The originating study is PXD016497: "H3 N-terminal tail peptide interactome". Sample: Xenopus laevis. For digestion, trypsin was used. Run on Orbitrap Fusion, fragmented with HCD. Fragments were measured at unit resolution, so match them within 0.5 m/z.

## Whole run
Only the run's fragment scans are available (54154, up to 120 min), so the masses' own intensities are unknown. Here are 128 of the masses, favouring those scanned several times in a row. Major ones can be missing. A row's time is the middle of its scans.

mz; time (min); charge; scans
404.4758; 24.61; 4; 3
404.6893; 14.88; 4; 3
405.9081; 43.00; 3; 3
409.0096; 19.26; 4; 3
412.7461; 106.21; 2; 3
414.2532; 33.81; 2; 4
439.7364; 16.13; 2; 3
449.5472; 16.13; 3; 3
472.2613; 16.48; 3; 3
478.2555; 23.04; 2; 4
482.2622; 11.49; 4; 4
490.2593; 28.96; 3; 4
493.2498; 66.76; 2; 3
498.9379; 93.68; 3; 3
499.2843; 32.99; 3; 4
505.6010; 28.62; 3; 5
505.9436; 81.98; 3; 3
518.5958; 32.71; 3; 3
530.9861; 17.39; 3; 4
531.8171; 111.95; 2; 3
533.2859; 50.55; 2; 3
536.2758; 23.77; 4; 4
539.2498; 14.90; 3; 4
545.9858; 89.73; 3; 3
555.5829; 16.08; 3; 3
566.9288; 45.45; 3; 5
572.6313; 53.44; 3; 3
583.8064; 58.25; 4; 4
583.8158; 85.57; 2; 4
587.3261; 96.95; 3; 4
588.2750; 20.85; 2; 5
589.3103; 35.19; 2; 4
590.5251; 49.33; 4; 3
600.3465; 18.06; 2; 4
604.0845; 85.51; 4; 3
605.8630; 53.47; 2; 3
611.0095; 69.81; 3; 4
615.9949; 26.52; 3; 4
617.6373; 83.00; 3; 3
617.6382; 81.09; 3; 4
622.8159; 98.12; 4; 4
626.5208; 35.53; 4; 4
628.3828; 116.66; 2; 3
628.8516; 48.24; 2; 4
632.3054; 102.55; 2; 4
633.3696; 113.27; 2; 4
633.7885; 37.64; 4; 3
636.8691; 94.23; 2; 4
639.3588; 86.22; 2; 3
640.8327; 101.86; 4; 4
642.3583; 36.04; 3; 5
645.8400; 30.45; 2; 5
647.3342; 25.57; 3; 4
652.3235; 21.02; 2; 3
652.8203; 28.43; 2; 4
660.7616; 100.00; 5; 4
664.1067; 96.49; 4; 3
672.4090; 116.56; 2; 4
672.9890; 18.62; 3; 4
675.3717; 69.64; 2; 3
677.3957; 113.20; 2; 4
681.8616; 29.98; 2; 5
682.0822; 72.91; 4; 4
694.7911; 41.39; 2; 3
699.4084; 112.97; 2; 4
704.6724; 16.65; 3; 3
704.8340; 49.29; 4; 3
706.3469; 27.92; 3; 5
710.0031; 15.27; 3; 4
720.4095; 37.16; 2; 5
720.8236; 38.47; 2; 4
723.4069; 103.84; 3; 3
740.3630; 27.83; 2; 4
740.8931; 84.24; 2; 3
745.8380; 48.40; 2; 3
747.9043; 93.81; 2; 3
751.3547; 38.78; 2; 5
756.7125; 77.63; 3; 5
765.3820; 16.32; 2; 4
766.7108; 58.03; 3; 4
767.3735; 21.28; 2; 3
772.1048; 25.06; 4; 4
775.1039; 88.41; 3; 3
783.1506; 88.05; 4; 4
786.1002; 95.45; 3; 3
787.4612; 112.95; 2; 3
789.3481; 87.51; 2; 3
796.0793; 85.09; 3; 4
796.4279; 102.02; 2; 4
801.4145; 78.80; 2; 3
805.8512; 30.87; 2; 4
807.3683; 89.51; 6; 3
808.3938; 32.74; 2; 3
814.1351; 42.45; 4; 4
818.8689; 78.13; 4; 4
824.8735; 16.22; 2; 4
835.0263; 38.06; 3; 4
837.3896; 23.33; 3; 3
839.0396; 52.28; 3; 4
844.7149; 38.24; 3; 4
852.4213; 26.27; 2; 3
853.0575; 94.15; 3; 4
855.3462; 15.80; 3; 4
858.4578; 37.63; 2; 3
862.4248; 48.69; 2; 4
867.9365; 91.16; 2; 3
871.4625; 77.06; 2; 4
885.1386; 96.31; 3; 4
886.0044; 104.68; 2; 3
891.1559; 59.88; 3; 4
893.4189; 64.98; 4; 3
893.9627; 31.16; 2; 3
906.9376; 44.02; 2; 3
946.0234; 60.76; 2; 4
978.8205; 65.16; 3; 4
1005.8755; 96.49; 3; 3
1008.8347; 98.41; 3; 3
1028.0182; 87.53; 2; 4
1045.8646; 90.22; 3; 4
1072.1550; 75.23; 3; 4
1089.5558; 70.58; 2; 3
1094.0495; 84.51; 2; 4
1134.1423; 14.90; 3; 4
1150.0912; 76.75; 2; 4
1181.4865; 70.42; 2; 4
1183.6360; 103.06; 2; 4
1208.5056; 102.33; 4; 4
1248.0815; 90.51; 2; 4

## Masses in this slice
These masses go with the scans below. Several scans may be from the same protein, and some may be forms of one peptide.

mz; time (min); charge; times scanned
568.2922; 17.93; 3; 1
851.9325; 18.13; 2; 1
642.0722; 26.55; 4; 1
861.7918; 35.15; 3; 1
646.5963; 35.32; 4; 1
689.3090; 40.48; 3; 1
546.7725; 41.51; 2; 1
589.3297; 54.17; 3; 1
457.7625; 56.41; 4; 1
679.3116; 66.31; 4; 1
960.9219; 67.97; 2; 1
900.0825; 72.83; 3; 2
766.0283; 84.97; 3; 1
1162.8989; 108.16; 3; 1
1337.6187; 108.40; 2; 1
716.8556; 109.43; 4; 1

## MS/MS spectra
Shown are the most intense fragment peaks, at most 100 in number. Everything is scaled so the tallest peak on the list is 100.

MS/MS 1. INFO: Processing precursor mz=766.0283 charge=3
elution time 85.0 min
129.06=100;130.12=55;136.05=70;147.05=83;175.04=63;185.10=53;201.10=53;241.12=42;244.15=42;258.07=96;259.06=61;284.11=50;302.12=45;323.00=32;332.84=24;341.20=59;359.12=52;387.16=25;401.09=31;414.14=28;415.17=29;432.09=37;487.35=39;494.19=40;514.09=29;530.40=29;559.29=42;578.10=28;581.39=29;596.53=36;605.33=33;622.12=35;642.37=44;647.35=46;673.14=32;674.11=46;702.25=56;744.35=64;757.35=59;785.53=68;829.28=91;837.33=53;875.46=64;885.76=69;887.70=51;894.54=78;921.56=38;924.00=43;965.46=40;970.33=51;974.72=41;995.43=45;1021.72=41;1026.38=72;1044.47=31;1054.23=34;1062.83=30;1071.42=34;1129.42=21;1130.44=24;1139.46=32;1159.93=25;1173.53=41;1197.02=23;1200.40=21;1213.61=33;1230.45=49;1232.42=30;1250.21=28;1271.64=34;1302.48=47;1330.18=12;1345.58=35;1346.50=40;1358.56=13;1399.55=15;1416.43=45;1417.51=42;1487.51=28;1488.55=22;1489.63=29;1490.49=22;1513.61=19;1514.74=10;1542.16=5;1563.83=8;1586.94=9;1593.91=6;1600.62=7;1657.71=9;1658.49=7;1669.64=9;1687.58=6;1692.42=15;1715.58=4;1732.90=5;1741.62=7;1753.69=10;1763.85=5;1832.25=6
Fragment ions: 147.05 = y1 +K, 647.35 = y5, 1044.47 = y8 +FLH, 1173.53 = y9 +E, 1230.45 = y10 +G, 1345.58 = y11 +D, 673.14 = y11^2+, 1416.43 = y12 +A, 1487.51 = y13 +A, 744.35 = y13^2+, 1600.62 = y14 +L, 175.04 = b2 +SS, 1399.55 = b14, 129.06 = y1-H2O, 387.16 = y3-H2O, 1417.51 = y12 M+1, 1488.55 = y13 M+1
Leading candidate: SSTTMSTLAADGEFLHELEEK, probability 99%
Protein: Nuclear pore complex protein Nup155 (nup155.L, Q7ZWL0)

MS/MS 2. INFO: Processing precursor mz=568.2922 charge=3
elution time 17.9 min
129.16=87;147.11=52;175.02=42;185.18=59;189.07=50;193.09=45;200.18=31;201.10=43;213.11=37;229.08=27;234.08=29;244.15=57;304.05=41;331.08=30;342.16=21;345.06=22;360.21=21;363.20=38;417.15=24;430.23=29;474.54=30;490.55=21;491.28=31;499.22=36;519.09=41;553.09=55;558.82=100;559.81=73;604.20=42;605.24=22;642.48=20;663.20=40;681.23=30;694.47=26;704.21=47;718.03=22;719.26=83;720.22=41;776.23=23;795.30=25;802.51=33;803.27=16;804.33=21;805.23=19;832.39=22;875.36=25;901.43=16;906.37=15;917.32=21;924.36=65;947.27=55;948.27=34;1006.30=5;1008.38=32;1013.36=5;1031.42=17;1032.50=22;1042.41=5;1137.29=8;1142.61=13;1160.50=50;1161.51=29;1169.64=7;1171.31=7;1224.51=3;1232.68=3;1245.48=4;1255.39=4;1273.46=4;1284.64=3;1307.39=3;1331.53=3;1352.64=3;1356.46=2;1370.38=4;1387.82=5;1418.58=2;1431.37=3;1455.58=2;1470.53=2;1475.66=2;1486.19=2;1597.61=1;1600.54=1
Fragment ions: 147.11 = y1 +K, 234.08 = y2 +S, 363.20 = y3 +E, 491.28 = y4 +K, 704.21 = y6 +NV, 917.32 = y8 +NV, 1031.42 = y9 +N, 1160.50 = y10 +E, 1273.46 = y11 +I, 1387.82 = y12 +N, 694.47 = y12^2+, 802.51 = y14^2+ +SE, 430.23 = b4, 129.16 = y1-H2O, 345.06 = y3-H2O, 1013.36 = y9-H2O, 1142.61 = y10-H2O, 1161.51 = y10 M+1
Leading candidate: VSENIENNVNVKESK, probability 99%
Protein: Uncharacterized protein LOC108708239 (LOC108708239, A0A1L8HFH1)

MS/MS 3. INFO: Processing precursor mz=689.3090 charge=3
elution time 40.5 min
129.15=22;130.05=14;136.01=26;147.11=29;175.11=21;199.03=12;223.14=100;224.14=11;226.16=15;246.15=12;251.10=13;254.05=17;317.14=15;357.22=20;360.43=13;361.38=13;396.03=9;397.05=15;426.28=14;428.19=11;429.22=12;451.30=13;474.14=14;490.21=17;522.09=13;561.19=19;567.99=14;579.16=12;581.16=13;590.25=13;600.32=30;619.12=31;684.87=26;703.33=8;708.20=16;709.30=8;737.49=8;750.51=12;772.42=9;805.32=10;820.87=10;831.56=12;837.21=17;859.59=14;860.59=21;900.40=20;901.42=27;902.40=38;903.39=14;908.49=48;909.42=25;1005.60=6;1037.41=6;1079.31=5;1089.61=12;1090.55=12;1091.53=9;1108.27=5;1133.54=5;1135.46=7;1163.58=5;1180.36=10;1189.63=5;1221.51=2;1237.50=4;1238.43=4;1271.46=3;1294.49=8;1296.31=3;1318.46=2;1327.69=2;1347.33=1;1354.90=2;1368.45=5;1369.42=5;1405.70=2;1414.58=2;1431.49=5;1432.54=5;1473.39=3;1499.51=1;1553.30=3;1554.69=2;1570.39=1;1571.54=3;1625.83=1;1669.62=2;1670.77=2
Fragment ions: 147.11 = y1 +K, 246.15 = y2 +V, 317.14 = y3 +A, 579.16 = y5 +MM, 708.20 = y6 +E, 837.21 = y7 +E, 1079.31 = y9 +NQ, 1180.36 = y10 +T, 1294.49 = y11 +N, 1431.49 = y12 +H, 831.56 = y14^2+ +VM, 908.49 = y16^2+ +PG, 251.10 = b2 +SY, 772.42 = b7, 129.15 = y1-H2O, 561.19 = y5-H2O, 223.14 = a2, 136.01 = imm Y, 709.30 = y6 M+1, 1432.54 = y12 M+1
Leading candidate: SYPGVMHNTNQEEMMAVK, probability 99%
Protein: palmitoyl-protein hydrolase (lypla2.L, A0A1L8HFY0)

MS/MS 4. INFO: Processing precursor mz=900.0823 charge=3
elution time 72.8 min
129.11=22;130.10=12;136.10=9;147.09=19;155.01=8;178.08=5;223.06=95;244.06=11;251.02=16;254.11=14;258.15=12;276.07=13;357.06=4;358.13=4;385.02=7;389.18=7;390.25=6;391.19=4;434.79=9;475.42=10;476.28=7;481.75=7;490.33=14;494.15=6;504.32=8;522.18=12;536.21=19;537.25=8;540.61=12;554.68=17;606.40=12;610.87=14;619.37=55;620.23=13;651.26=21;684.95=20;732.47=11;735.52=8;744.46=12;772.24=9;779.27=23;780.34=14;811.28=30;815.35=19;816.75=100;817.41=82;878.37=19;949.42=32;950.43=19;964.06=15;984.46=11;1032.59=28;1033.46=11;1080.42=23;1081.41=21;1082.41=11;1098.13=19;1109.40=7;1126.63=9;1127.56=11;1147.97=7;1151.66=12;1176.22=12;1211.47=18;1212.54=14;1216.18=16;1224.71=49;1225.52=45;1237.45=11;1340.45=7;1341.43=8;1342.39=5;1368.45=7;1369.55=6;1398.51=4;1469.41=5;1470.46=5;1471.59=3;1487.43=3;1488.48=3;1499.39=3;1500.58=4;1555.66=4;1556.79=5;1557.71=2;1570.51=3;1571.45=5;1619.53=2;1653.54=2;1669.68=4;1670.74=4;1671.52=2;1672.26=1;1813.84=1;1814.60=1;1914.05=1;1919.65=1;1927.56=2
Compared with scan 3, this peptide measures about 632.32 Da heavier. Recurring here: scan 3's b2, b7 and y1. Shifted by that mass, divided by the ion's charge: that scan's y2 to 878.37 (y7 here), y3 to 949.42 (y8 here), y5 to 1211.47 (y10 here), y14^2+ to 1147.97 (y19^2+ here), y16^2+ to 1224.71 (y21^2+ here).
Fragment ions: 147.09 = y1 +K, 276.07 = y2 +E, 389.18 = y3 +L, 536.21 = y4 +F, 651.26 = y5 +D, 779.27 = y6 +K, 878.37 = y7 +V, 949.42 = y8 +A, 475.42 = y8^2+, 1080.42 = y9 +M, 540.61 = y9^2+, 1211.47 = y10 +M, 964.06 = y16^2+, 1032.59 = y17^2+ +H, 1098.13 = y18^2+ +M, 732.47 = y18^3+, 1147.97 = y19^2+ +V, 1176.22 = y20^2+ +G, 1224.71 = y21^2+ +P, 816.75 = y21^3+, 251.02 = b2 +SY, 504.32 = b5 +PGV, 772.24 = b7 +MH, 494.15 = b9^2+ +NT, 1487.43 = b13, 744.46 = b13^2+, 1919.65 = b17, 1341.43 = b12-NH3, 223.06 = a2, 606.40 = y10^2+ or b11-H2O^2+, 735.52 = y12^2+ or b13-H2O^2+, 136.10 = imm Y, 537.25 = y4 M+1, 780.34 = y6 M+1, 950.43 = y8 M+1, 1212.54 = y10 M+1, 1342.39 = b12-NH3 M+1, 1488.48 = b13 M+1
Leading candidate: SYPGVMHNTNQEEMMAVKDFLEK, probability 99%
Protein: palmitoyl-protein hydrolase (lypla2.L, A0A1L8HFY0)

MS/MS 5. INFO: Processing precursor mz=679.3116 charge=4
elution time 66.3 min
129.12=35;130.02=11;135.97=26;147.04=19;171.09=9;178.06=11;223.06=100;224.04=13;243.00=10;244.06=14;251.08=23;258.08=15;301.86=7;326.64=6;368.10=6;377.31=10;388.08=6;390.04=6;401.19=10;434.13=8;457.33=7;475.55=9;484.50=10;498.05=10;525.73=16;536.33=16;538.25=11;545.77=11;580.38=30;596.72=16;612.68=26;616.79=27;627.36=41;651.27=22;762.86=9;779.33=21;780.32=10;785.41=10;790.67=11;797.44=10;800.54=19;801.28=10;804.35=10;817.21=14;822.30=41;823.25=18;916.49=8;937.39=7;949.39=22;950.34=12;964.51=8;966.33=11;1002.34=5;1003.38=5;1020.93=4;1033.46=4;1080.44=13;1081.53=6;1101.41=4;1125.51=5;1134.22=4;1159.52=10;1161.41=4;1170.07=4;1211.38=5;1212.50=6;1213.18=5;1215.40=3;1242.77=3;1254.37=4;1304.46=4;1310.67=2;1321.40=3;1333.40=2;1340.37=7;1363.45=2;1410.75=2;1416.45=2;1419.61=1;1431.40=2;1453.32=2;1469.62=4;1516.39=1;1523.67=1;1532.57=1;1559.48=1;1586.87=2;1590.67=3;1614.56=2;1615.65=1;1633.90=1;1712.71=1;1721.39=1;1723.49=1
Compared with scan 4, the neutral mass is about 15.99 Da heavier. Shared peaks include that scan's b2, y1, y4, y5, y6, y8, y8^2+ and y9. Moved by the same mass, divided by the ion's charge: scan 4's y21^3+ to 822.30.
Fragment ions: 147.04 = y1 +K, 536.33 = y4 +FLE, 651.27 = y5 +D, 779.33 = y6 +K, 949.39 = y8 +AV, 475.55 = y8^2+, 1080.44 = y9 +M, 1469.62 = y12 +EEM, 822.30 = y21^3+, 251.08 = b2 +SY, 1003.38 = b9, 129.12 = y1-H2O, 258.08 = y2-H2O, 388.08 = b4-NH3, 223.06 = a2, 135.97 = imm Y, 780.32 = y6 M+1, 950.34 = y8 M+1, 1081.53 = y9 M+1
Leading candidate: SYPGVM(ox)HNTNQEEMMAVKDFLEK, probability 85%; SYPGVMHNTNQEEM(ox)MAVKDFLEK, probability 10%
Protein: palmitoyl-protein hydrolase (lypla2.L, A0A1L8HFY0)

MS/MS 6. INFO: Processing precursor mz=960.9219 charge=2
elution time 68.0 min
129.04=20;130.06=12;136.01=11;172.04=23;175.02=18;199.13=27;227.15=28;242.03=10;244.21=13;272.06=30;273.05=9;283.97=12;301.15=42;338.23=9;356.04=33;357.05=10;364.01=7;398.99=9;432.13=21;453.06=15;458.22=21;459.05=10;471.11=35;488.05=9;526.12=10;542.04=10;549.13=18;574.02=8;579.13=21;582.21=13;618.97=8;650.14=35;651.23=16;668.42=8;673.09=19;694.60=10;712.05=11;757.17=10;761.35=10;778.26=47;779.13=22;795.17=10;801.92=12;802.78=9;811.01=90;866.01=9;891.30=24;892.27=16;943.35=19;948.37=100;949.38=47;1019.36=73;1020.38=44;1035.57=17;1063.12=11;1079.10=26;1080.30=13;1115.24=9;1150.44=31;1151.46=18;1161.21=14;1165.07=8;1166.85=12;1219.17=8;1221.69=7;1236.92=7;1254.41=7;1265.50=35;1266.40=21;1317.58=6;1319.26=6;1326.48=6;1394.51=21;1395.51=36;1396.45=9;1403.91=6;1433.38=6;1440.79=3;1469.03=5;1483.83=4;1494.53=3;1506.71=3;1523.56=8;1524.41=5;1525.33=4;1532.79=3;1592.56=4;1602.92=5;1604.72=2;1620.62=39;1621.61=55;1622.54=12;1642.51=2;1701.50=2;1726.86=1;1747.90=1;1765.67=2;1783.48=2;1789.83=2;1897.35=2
Fragment ions: 175.02 = y1 +R, 432.13 = y3 +QE, 579.13 = y4 +F, 650.14 = y5 +A, 778.26 = y6 +Q, 891.30 = y7 +L, 948.37 = y8 +G, 1019.36 = y9 +A, 1150.44 = y10 +M, 1265.50 = y11 +D, 1394.51 = y12 +E, 1523.56 = y13 +E, 1620.62 = y14 +P, 811.01 = y14^2+, 172.04 = b2 +NG, 301.15 = b3 +E, 801.92 = y14-H2O^2+, 283.97 = b3-NH3, 1254.41 = b12-NH3, 651.23 = y5 M+1, 779.13 = y6 M+1, 892.27 = y7 M+1, 949.38 = y8 M+1, 1020.38 = y9 M+1, 1151.46 = y10 M+1, 1266.40 = y11 M+1, 1524.41 = y13 M+1
Leading candidate: NGEPEEDMAGLQAFQER, probability 99%
Protein: Nuclear pore complex protein Nup155 (nup155.L, Q7ZWL0)

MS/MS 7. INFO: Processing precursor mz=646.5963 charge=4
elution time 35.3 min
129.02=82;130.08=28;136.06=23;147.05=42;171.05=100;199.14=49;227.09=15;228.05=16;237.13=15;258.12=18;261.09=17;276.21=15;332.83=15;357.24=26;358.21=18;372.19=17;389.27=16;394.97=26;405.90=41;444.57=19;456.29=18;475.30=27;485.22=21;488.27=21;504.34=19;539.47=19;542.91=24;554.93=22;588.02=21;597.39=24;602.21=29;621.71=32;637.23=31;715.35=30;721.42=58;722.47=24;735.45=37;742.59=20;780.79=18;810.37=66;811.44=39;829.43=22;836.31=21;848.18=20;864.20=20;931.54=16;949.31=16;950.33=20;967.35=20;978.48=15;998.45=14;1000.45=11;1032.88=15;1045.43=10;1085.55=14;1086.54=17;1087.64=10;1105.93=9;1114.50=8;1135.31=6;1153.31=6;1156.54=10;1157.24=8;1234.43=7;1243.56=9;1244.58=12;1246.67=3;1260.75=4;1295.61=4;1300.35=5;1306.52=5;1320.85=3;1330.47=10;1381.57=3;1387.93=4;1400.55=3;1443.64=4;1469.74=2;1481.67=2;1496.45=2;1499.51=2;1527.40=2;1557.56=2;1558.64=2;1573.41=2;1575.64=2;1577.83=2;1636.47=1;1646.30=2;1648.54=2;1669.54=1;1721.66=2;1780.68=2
Fragment ions: 147.05 = y1 +K, 485.22 = y4 +KPL, 810.37 = y7 +PEV, 405.90 = y7^2+, 998.45 = y9 +ST, 1085.55 = y10 +S, 1156.54 = y11 +A, 1243.56 = y12 +S, 444.57 = y13^3+ +S, 199.14 = b2 +VV, 456.29 = b5 +ASV, 332.83 = b7^2+ +HA, 1000.45 = b22^2+, 129.02 = y1-H2O, 171.05 = a2, 811.44 = y7 M+1
Leading candidate: VVASVHASISGSSASSASSTPEVKPLK, probability 99%
Protein: Arf-GAP domain and FG repeat-containing protein 1 isoform X3 (agfg1.L, A0A8J0VDJ3)

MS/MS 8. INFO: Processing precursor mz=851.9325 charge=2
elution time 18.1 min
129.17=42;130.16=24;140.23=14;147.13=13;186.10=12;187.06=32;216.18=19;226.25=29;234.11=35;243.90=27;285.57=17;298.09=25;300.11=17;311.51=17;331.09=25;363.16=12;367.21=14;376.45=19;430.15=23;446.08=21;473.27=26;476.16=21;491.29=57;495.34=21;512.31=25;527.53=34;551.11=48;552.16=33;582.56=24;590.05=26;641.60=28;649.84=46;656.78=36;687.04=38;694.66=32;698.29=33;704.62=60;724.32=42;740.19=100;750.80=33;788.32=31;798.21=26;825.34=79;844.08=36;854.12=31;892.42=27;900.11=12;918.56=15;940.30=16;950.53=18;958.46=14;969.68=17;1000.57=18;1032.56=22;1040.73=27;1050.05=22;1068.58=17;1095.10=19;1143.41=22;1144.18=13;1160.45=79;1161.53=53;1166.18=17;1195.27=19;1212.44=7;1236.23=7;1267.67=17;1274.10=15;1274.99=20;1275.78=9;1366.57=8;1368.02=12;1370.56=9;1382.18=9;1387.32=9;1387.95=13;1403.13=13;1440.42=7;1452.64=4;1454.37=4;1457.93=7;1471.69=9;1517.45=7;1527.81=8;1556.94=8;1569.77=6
Same neutral mass as scan 2, at another charge and at about the same time. The peaks in common include that scan's b4, y1, y2, y3, y4, y10 and y12^2+.
Fragment ions: 147.13 = y1 +K, 234.11 = y2 +S, 363.16 = y3 +E, 491.29 = y4 +K, 1160.45 = y10, 694.66 = y12^2+ +NI, 187.06 = b2 +VS, 430.15 = b4 +EN, 1212.44 = b11, 129.17 = y1-H2O, 216.18 = y2-H2O, 473.27 = y4-H2O, 298.09 = b3-H2O, 1452.64 = b13-NH3, 1161.53 = y10 M+1
Leading candidate: VSENIENNVNVKESK, probability 99%
Protein: Uncharacterized protein LOC108708239 (LOC108708239, A0A1L8HFH1)

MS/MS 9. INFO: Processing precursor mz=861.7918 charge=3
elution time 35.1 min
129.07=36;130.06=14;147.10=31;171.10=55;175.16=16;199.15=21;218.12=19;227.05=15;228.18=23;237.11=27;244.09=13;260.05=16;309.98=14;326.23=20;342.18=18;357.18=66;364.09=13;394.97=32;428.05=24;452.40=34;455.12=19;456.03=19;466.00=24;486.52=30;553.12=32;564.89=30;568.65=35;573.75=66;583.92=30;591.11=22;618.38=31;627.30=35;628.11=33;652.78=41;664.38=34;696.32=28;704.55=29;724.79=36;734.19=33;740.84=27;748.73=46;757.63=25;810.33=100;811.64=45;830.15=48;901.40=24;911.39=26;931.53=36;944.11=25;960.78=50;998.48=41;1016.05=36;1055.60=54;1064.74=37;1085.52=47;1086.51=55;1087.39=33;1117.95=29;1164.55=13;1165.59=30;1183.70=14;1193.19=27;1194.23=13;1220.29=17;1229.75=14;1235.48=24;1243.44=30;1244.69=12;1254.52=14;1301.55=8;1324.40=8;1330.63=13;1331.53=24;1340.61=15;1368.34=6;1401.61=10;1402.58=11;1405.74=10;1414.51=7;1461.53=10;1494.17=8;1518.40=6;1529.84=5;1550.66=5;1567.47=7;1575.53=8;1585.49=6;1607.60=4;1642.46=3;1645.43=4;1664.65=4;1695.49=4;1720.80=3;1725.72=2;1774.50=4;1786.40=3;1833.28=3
Same neutral mass as scan 7, in a different charge state and at about the same time. The peaks in common include that scan's b2, y1, y7, y9 and y10.
Fragment ions: 147.10 = y1 +K, 260.05 = y2 +L, 810.33 = y7, 911.39 = y8 +T, 998.48 = y9 +S, 1085.52 = y10 +S, 1330.63 = y13 +SSA, 1401.61 = y14 +A, 960.78 = y20^2+, 1064.74 = y22^2+ +HA, 1193.19 = y25^2+ +ASV, 199.15 = b2 +VV, 627.30 = b14^2+, 1340.61 = b15 +S, 129.07 = y1-H2O, 696.32 = y6-NH3, 1164.55 = b13-H2O, 618.38 = b14-H2O^2+, 740.84 = b17-H2O^2+, 171.10 = a2, 357.18 = y3 or b4, 664.38 = b7 or y21^3+
Leading candidate: VVASVHASISGSSASSASSTPEVKPLK, probability 99%
Protein: Arf-GAP domain and FG repeat-containing protein 1 isoform X3 (agfg1.L, A0A8J0VDJ3)

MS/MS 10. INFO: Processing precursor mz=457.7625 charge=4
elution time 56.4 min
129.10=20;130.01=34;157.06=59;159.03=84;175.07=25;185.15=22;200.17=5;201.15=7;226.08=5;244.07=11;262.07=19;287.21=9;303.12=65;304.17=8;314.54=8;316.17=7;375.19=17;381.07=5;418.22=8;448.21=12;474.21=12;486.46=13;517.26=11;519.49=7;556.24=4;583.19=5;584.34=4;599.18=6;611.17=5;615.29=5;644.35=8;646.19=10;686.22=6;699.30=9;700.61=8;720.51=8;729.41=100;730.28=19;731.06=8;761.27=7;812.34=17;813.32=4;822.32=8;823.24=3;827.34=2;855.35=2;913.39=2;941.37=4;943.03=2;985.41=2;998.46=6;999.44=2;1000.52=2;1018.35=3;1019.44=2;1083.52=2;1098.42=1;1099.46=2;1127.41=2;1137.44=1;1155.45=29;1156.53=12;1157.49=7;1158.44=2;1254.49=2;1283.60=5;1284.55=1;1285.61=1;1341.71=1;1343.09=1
Fragment ions: 175.07 = y1 +R, 303.12 = y2 +K, 418.22 = y3 +D, 517.26 = y4 +V, 646.19 = y5 +E, 761.27 = y6 +D, 381.07 = y6^2+, 1018.35 = y9 +GSI, 644.35 = y11^2+ +LR, 700.61 = y12^2+ +L, 729.41 = y13^2+ +G, 822.32 = y15^2+ +SV, 185.15 = b2 +AL, 827.34 = b16^2+, 720.51 = y13-H2O^2+, 244.07 = a3, 157.06 = a2 or y1-H2O, 1019.44 = y9 M+1
Leading candidate: ALSVGLLRGSIDEVDKR, probability 99%
Protein: 26S proteasome non-ATPase regulatory subunit 13 (psmd13.S, Q66IX2)

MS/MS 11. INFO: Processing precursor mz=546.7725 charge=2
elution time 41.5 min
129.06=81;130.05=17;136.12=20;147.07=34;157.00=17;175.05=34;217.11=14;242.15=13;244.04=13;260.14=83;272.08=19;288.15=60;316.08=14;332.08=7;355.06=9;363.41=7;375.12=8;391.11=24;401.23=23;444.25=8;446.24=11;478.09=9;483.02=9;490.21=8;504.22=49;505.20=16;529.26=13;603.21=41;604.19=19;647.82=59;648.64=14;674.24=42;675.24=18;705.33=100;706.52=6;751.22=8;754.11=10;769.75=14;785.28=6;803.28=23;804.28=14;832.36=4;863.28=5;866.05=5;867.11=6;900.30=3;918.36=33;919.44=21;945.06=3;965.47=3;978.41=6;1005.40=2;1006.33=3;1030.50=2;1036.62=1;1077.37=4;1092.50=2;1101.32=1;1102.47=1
Fragment ions: 175.05 = y1 +R, 391.11 = y3 +LC, 504.22 = y4 +I, 603.21 = y5 +V, 674.24 = y6 +A, 803.28 = y7 +E, 918.36 = y8 +D, 1005.40 = y9 +S, 490.21 = b5, 785.28 = y7-H2O, 272.08 = b3-H2O, 147.07 = a2, 157.00 = b2-H2O or y1-H2O, 505.20 = y4 M+1, 604.19 = y5 M+1, 675.24 = y6 M+1, 804.28 = y7 M+1, 919.44 = y8 M+1
Leading candidate: SSDEAVILCR, probability 99%
Protein: 26S proteasome non-ATPase regulatory subunit 13 (psmd13.S, Q66IX2)

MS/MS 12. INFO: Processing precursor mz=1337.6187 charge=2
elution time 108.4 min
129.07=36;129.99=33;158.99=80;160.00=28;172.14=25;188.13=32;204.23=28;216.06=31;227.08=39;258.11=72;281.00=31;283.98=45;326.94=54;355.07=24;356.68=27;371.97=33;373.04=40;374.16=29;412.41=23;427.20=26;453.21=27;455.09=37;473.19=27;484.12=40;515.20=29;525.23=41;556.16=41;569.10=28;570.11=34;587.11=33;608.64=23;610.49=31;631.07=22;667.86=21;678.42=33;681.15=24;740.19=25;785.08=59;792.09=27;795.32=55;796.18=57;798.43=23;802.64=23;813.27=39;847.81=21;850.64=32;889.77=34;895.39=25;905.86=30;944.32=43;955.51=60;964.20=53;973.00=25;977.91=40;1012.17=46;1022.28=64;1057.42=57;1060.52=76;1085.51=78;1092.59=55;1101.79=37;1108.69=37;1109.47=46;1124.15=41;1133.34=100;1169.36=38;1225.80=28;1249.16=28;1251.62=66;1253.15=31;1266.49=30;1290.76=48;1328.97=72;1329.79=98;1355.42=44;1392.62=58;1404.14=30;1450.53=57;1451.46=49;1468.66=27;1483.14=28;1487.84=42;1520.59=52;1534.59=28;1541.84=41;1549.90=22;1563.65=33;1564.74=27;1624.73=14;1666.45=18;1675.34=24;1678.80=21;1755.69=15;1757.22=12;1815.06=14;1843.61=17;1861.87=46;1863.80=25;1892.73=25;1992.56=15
Fragment ions: 281.00 = y2 +FD, 1022.28 = y8, 1266.49 = y10 +ED, 1450.53 = y12 +LA, 1563.65 = y13 +L, 1861.87 = y16 +PSN, 1101.79 = y20^2+, 258.11 = b2 +WA, 371.97 = b3 +N, 473.19 = b4 +T, 587.11 = b6 +GG, 813.27 = b8 +PE, 355.07 = b3-NH3, 455.09 = b4-H2O, 569.10 = b6-H2O, 570.11 = b6-NH3, 795.32 = b8-H2O, 796.18 = b8-NH3, 1624.73 = a16, 1328.97 = prec-H2O^2+, 1451.46 = y12 M+1, 1564.74 = y13 M+1
Leading candidate: WANTGGPEPSNLLAEDRDEDLLFD, probability 90%
Protein: V-type proton ATPase subunit D (XELAEV_18042668mg, A0A974C4L7)

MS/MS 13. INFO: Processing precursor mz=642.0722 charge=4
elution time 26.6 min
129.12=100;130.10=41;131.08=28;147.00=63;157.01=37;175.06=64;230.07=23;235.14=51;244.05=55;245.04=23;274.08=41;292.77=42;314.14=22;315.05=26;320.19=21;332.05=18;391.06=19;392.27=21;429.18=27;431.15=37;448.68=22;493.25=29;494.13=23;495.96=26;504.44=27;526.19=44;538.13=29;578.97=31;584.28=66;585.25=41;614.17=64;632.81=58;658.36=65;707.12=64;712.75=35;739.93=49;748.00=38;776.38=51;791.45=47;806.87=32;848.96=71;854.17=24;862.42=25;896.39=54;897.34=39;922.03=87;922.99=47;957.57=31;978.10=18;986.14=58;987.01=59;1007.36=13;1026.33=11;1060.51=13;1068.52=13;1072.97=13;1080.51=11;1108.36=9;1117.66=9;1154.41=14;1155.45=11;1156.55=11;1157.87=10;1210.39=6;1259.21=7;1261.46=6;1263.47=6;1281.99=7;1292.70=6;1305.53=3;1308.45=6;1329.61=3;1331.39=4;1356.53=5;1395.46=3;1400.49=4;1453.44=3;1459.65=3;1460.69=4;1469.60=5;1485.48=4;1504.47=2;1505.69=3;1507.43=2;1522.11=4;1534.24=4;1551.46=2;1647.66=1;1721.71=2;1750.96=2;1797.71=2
Fragment ions: 175.06 = y1 +R, 584.28 = y5, 292.77 = y5^2+, 896.39 = y8 +PSK, 448.68 = y8^2+, 1068.52 = y10 +TA, 1292.70 = y12 +HS, 748.00 = y14^2+ +TT, 791.45 = y15^2+ +S, 848.96 = y16^2+ +N, 922.03 = y17^2+ +F, 957.57 = y18^2+ +A, 986.14 = y19^2+ +G, 315.05 = b4-H2O, 1154.41 = b12-H2O, 147.00 = a2, 157.01 = y1-H2O or b2-H2O, 244.05 = b3-H2O or y4^2+, 1108.36 = y21-H2O^2+ or y21-NH3^2+, 897.34 = y8 M+1
Leading candidate: SSSADFGAFNSTTHSTAPSKPALKR, probability 99%
Protein: Arf-GAP domain and FG repeat-containing protein 1 isoform X3 (agfg1.L, A0A8J0VDJ3)

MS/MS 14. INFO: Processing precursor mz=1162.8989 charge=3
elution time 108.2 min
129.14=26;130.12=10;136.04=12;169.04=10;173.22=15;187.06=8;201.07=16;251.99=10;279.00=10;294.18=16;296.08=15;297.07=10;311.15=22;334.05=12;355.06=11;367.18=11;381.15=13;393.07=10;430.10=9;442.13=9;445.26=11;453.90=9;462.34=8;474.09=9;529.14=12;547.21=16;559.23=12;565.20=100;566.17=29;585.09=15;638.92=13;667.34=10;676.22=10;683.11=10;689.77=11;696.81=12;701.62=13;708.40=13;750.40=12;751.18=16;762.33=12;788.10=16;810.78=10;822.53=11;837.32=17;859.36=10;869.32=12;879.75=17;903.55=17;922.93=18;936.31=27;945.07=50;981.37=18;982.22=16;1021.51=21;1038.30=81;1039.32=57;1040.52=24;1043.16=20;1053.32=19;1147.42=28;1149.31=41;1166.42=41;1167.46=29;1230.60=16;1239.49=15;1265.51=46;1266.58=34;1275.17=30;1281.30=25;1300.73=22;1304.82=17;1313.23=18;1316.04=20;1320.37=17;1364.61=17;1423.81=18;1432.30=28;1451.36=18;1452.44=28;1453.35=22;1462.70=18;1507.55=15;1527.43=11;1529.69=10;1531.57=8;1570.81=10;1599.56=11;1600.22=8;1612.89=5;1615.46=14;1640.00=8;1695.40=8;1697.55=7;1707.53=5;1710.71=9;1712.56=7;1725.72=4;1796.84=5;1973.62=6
Fragment ions: 294.18 = y2 +FK, 381.15 = y3 +S, 565.20 = y5 +PS, 750.40 = y7 +GQ, 837.32 = y8 +S, 981.37 = y10 +GS, 1038.30 = y11 +G, 1166.42 = y12 +Q, 1265.51 = y13 +V, 1364.61 = y14 +V, 922.93 = y18^2+, 1531.57 = y30^2+, 201.07 = b2 +IS, 1300.73 = b13, 708.40 = b14^2+ +D, 822.53 = b16^2+ +LD, 945.07 = b18^2+ +NM, 547.21 = y5-H2O, 676.22 = y6-NH3, 1570.81 = y31-H2O^2+, 311.15 = b3-H2O, 683.11 = b7 or y14^2+, 136.04 = imm Y, 566.17 = y5 M+1, 1039.32 = y11 M+1, 1167.46 = y12 M+1, 1266.58 = y13 M+1
Leading candidate: ISQPAADKYAALADLDNMFSVVQGGSSGQPSSFK, probability 99%
Protein: Arf-GAP domain and FG repeat-containing protein 1 isoform X3 (agfg1.L, A0A8J0VDJ3)

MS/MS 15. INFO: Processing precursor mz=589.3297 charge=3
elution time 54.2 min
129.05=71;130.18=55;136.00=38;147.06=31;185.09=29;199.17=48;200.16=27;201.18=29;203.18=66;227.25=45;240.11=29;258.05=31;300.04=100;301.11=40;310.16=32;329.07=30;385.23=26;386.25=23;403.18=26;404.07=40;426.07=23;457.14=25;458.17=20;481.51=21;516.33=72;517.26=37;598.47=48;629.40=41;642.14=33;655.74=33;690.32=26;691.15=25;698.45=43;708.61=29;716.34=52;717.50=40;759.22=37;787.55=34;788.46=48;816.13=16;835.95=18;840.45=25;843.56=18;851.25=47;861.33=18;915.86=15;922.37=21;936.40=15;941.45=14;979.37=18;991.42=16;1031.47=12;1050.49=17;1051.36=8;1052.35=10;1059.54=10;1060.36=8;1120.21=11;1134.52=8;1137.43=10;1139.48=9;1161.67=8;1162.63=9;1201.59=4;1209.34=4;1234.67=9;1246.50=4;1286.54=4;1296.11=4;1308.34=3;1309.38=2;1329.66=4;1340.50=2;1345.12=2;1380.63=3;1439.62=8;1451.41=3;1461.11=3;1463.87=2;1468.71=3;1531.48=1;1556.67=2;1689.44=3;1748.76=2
Fragment ions: 147.06 = y1 +K, 310.16 = y2 +Y, 457.14 = y3 +F, 426.07 = y7^2+, 979.37 = y8 +Q, 1050.49 = y9 +A, 1137.43 = y10 +S, 403.18 = b3 +RFV, 516.33 = b4 +L, 629.40 = b5 +L, 716.34 = b6 +S, 787.55 = b7 +A, 1059.54 = b10 +QGS, 655.74 = b12^2+ +HI, 690.32 = y5-NH3, 698.45 = b6-H2O, 129.05 = a1 or y1-H2O, 385.23 = b3-H2O or b7-H2O^2+, 136.00 = imm Y, 1051.36 = y9 M+1, 1060.36 = b10 M+1
Leading candidate: RFVLLSAQGSHIFYK, probability 99%
Protein: Nuclear pore complex protein Nup155 (nup155.L, Q7ZWL0)

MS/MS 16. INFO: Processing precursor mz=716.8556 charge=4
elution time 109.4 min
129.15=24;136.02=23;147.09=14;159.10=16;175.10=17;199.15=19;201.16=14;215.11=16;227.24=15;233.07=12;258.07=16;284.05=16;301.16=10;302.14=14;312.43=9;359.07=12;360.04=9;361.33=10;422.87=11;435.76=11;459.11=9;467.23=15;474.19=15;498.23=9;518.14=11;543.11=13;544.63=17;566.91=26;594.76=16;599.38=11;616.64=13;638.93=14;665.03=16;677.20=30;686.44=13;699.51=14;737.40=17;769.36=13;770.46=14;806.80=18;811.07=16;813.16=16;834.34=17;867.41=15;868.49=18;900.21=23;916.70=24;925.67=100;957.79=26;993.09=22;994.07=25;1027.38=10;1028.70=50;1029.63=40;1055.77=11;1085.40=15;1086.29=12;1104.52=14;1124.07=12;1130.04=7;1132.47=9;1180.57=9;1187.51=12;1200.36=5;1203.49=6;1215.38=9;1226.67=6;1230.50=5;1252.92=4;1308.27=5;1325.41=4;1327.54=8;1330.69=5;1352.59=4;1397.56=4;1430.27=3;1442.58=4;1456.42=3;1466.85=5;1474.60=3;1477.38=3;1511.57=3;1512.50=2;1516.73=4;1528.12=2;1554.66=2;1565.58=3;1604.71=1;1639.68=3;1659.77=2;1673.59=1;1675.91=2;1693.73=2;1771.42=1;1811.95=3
Fragment ions: 474.19 = y4, 422.87 = y7^2+ +EKL, 1352.59 = y11, 806.80 = y13^2+ +FL, 900.21 = y15^2+ +GE, 957.79 = y16^2+ +D, 638.93 = y16^3+, 993.09 = y17^2+ +A, 1028.70 = y18^2+ +A, 1085.40 = y19^2+ +L, 258.07 = b3-H2O, 359.07 = b4-H2O, 147.09 = a2, 175.10 = y1 or b2
Leading candidate: SSTTMSTLAADGEFLHELEEKLEVAR, probability 99%
Protein: Nuclear pore complex protein Nup155 (nup155.L, Q7ZWL0)

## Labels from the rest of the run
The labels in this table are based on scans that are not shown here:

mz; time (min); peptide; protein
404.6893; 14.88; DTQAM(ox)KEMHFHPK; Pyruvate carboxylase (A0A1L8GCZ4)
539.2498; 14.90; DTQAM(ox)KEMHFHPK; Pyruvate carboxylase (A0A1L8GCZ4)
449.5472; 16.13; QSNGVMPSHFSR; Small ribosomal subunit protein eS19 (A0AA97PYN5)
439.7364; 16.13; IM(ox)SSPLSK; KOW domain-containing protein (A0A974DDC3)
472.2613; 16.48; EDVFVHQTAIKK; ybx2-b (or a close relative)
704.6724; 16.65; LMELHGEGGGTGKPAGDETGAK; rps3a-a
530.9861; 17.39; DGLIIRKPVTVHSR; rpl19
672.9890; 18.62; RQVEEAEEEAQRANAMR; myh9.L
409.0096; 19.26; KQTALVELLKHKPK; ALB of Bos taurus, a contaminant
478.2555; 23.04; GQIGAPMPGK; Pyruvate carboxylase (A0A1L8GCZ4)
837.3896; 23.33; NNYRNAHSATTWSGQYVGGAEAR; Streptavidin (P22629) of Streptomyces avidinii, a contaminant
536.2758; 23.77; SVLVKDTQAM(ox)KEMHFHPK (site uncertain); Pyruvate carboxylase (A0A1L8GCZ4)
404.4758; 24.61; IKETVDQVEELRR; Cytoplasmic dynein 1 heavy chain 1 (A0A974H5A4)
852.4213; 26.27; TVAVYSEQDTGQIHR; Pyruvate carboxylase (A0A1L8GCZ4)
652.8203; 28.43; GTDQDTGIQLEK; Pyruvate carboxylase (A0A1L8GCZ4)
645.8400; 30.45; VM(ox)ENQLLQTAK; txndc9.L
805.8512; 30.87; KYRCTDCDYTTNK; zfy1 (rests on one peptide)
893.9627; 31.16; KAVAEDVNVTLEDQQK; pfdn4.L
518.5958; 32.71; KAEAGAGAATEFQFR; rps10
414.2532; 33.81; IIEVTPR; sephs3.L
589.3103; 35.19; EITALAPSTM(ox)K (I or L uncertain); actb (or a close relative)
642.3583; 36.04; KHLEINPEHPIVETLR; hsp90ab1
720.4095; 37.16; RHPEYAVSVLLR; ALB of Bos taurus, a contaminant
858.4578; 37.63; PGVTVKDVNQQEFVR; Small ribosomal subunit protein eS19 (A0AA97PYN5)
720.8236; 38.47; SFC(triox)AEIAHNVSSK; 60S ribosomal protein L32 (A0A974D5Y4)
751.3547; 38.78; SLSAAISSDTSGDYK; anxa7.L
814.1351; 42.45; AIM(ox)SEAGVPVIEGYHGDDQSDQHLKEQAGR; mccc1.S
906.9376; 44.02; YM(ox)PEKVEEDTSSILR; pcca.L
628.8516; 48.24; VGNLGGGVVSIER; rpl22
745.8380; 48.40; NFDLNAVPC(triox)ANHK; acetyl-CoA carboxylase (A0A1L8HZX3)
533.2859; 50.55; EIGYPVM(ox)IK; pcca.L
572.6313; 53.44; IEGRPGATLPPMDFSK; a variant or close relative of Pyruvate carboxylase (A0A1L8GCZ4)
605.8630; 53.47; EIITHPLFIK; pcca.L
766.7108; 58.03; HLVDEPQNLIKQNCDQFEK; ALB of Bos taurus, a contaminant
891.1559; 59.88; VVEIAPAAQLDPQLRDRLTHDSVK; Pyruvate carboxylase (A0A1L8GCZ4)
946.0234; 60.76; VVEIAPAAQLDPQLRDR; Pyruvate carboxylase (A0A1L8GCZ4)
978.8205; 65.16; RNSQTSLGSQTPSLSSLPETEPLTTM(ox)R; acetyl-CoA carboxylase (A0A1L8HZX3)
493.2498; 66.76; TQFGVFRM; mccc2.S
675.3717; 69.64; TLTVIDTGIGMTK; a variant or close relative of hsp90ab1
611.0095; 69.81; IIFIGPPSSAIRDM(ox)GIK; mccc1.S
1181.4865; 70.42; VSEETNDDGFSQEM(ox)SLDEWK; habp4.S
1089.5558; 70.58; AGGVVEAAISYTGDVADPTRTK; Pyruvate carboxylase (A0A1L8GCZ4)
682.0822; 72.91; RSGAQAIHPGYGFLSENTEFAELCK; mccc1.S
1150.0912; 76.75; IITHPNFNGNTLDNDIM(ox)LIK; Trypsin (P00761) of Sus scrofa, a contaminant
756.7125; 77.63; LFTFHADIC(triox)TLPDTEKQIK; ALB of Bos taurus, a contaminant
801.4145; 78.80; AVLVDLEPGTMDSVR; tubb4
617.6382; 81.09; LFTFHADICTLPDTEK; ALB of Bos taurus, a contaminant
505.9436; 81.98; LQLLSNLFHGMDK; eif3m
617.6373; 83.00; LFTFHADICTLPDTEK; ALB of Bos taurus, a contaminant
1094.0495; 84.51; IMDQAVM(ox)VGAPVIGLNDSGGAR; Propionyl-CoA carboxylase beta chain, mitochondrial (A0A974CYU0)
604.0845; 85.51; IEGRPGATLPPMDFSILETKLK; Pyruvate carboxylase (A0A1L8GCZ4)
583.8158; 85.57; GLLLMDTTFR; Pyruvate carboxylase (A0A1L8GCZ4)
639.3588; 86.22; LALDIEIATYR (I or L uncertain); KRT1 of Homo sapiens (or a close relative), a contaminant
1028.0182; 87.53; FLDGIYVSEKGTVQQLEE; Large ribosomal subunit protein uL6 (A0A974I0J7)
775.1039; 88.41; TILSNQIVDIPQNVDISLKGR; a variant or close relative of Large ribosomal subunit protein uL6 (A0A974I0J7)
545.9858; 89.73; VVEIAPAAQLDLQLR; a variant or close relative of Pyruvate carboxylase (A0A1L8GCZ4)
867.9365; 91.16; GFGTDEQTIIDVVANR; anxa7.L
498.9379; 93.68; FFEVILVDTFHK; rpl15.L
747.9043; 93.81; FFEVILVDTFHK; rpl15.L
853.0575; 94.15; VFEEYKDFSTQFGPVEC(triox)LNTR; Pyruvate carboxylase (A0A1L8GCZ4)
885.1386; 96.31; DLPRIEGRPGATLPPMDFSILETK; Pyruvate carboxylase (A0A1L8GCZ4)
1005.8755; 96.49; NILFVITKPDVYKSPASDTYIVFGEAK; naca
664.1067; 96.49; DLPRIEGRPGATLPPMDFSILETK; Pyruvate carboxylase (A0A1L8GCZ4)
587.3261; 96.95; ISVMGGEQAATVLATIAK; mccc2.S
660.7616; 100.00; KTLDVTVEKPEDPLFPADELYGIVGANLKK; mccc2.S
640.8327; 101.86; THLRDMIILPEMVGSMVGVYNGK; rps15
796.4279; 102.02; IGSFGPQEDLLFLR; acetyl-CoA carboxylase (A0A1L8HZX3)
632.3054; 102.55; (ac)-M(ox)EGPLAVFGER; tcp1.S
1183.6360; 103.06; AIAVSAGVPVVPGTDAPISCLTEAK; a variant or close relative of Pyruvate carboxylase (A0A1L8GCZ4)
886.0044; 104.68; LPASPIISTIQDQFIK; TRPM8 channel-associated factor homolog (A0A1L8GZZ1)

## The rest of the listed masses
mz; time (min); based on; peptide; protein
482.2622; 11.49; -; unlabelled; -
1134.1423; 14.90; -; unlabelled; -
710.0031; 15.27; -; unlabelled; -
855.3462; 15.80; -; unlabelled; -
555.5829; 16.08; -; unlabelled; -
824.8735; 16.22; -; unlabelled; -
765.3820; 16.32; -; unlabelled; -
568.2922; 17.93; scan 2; VSENIENNVNVKESK; Uncharacterized protein LOC108708239 (A0A1L8HFH1)
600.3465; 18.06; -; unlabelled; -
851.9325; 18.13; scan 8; VSENIENNVNVKESK; Uncharacterized protein LOC108708239 (A0A1L8HFH1)
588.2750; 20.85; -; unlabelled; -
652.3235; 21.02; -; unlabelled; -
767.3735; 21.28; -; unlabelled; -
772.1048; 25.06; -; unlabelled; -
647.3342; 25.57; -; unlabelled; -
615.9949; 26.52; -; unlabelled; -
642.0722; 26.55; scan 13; SSSADFGAFNSTTHSTAPSKPALKR; agfg1.L
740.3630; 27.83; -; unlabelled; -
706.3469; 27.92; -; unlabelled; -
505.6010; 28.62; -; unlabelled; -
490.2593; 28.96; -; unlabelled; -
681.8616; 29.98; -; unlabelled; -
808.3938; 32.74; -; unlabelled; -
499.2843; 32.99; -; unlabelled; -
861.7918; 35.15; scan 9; VVASVHASISGSSASSASSTPEVKPLK; agfg1.L
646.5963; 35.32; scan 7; VVASVHASISGSSASSASSTPEVKPLK; agfg1.L
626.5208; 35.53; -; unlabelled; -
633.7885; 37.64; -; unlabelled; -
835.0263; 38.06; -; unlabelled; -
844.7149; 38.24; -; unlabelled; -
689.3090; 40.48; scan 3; SYPGVMHNTNQEEMMAVK; lypla2.L
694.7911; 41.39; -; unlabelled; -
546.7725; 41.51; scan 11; SSDEAVILCR; psmd13.S
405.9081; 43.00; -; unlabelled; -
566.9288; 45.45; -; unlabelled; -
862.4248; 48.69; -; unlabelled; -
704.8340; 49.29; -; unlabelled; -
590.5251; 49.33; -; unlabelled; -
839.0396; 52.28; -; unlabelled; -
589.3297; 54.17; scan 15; RFVLLSAQGSHIFYK; nup155.L
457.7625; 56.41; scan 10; ALSVGLLRGSIDEVDKR; psmd13.S
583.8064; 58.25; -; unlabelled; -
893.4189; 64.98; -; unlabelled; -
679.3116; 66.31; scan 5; SYPGVM(ox)HNTNQEEMMAVKDFLEK (site uncertain); lypla2.L
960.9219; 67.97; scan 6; NGEPEEDMAGLQAFQER; nup155.L
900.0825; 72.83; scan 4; SYPGVMHNTNQEEMMAVKDFLEK; lypla2.L
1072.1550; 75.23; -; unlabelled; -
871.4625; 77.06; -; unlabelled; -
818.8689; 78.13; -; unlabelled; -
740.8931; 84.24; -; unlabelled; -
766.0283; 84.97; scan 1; SSTTMSTLAADGEFLHELEEK; nup155.L
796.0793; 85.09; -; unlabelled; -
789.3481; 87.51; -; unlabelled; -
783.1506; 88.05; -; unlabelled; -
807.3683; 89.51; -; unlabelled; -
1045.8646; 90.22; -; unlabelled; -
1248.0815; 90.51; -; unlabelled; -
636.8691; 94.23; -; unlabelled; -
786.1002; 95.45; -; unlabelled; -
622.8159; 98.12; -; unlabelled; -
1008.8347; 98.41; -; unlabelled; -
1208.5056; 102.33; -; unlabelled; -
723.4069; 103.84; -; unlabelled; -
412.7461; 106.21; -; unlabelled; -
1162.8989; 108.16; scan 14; ISQPAADKYAALADLDNMFSVVQGGSSGQPSSFK; agfg1.L
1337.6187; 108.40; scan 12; WANTGGPEPSNLLAEDRDEDLLFD; V-type proton ATPase subunit D (A0A974C4L7)
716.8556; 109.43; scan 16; SSTTMSTLAADGEFLHELEEKLEVAR; nup155.L
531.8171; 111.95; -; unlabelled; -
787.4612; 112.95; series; likely a PEG-type polymer or detergent, in a series with steps of C2H4O; -
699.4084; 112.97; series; likely a PEG-type polymer or detergent, in a series with steps of C2H4O; -
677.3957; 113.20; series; likely a PEG-type polymer or detergent, in a series with steps of C2H4O; -
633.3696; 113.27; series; likely a PEG-type polymer or detergent, in a series with steps of C2H4O; -
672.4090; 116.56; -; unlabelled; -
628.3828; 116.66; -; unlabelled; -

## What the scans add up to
- Scans 1, 6, 15 and 16: 4 peptides of Nuclear pore complex protein Nup155 (nup155.L, Q7ZWL0). These scans cover residues 493-507, 949-965 and 1124-1149 of its 1388 residues.
- Scans 3, 4 and 5: 2 peptides of palmitoyl-protein hydrolase (lypla2.L, A0A1L8HFY0). These scans cover residues 204-226 of its 231 residues.
- Scans 7, 9, 13 and 14: 3 peptides of Arf-GAP domain and FG repeat-containing protein 1 isoform X3 (agfg1.L, A0A8J0VDJ3). These scans cover residues 135-161 and 250-308 of its 514 residues.
- Scans 10 and 11: 2 peptides of 26S proteasome non-ATPase regulatory subunit 13 (psmd13.S, Q66IX2). These scans cover residues 108-117 and 316-332 of its 378 residues.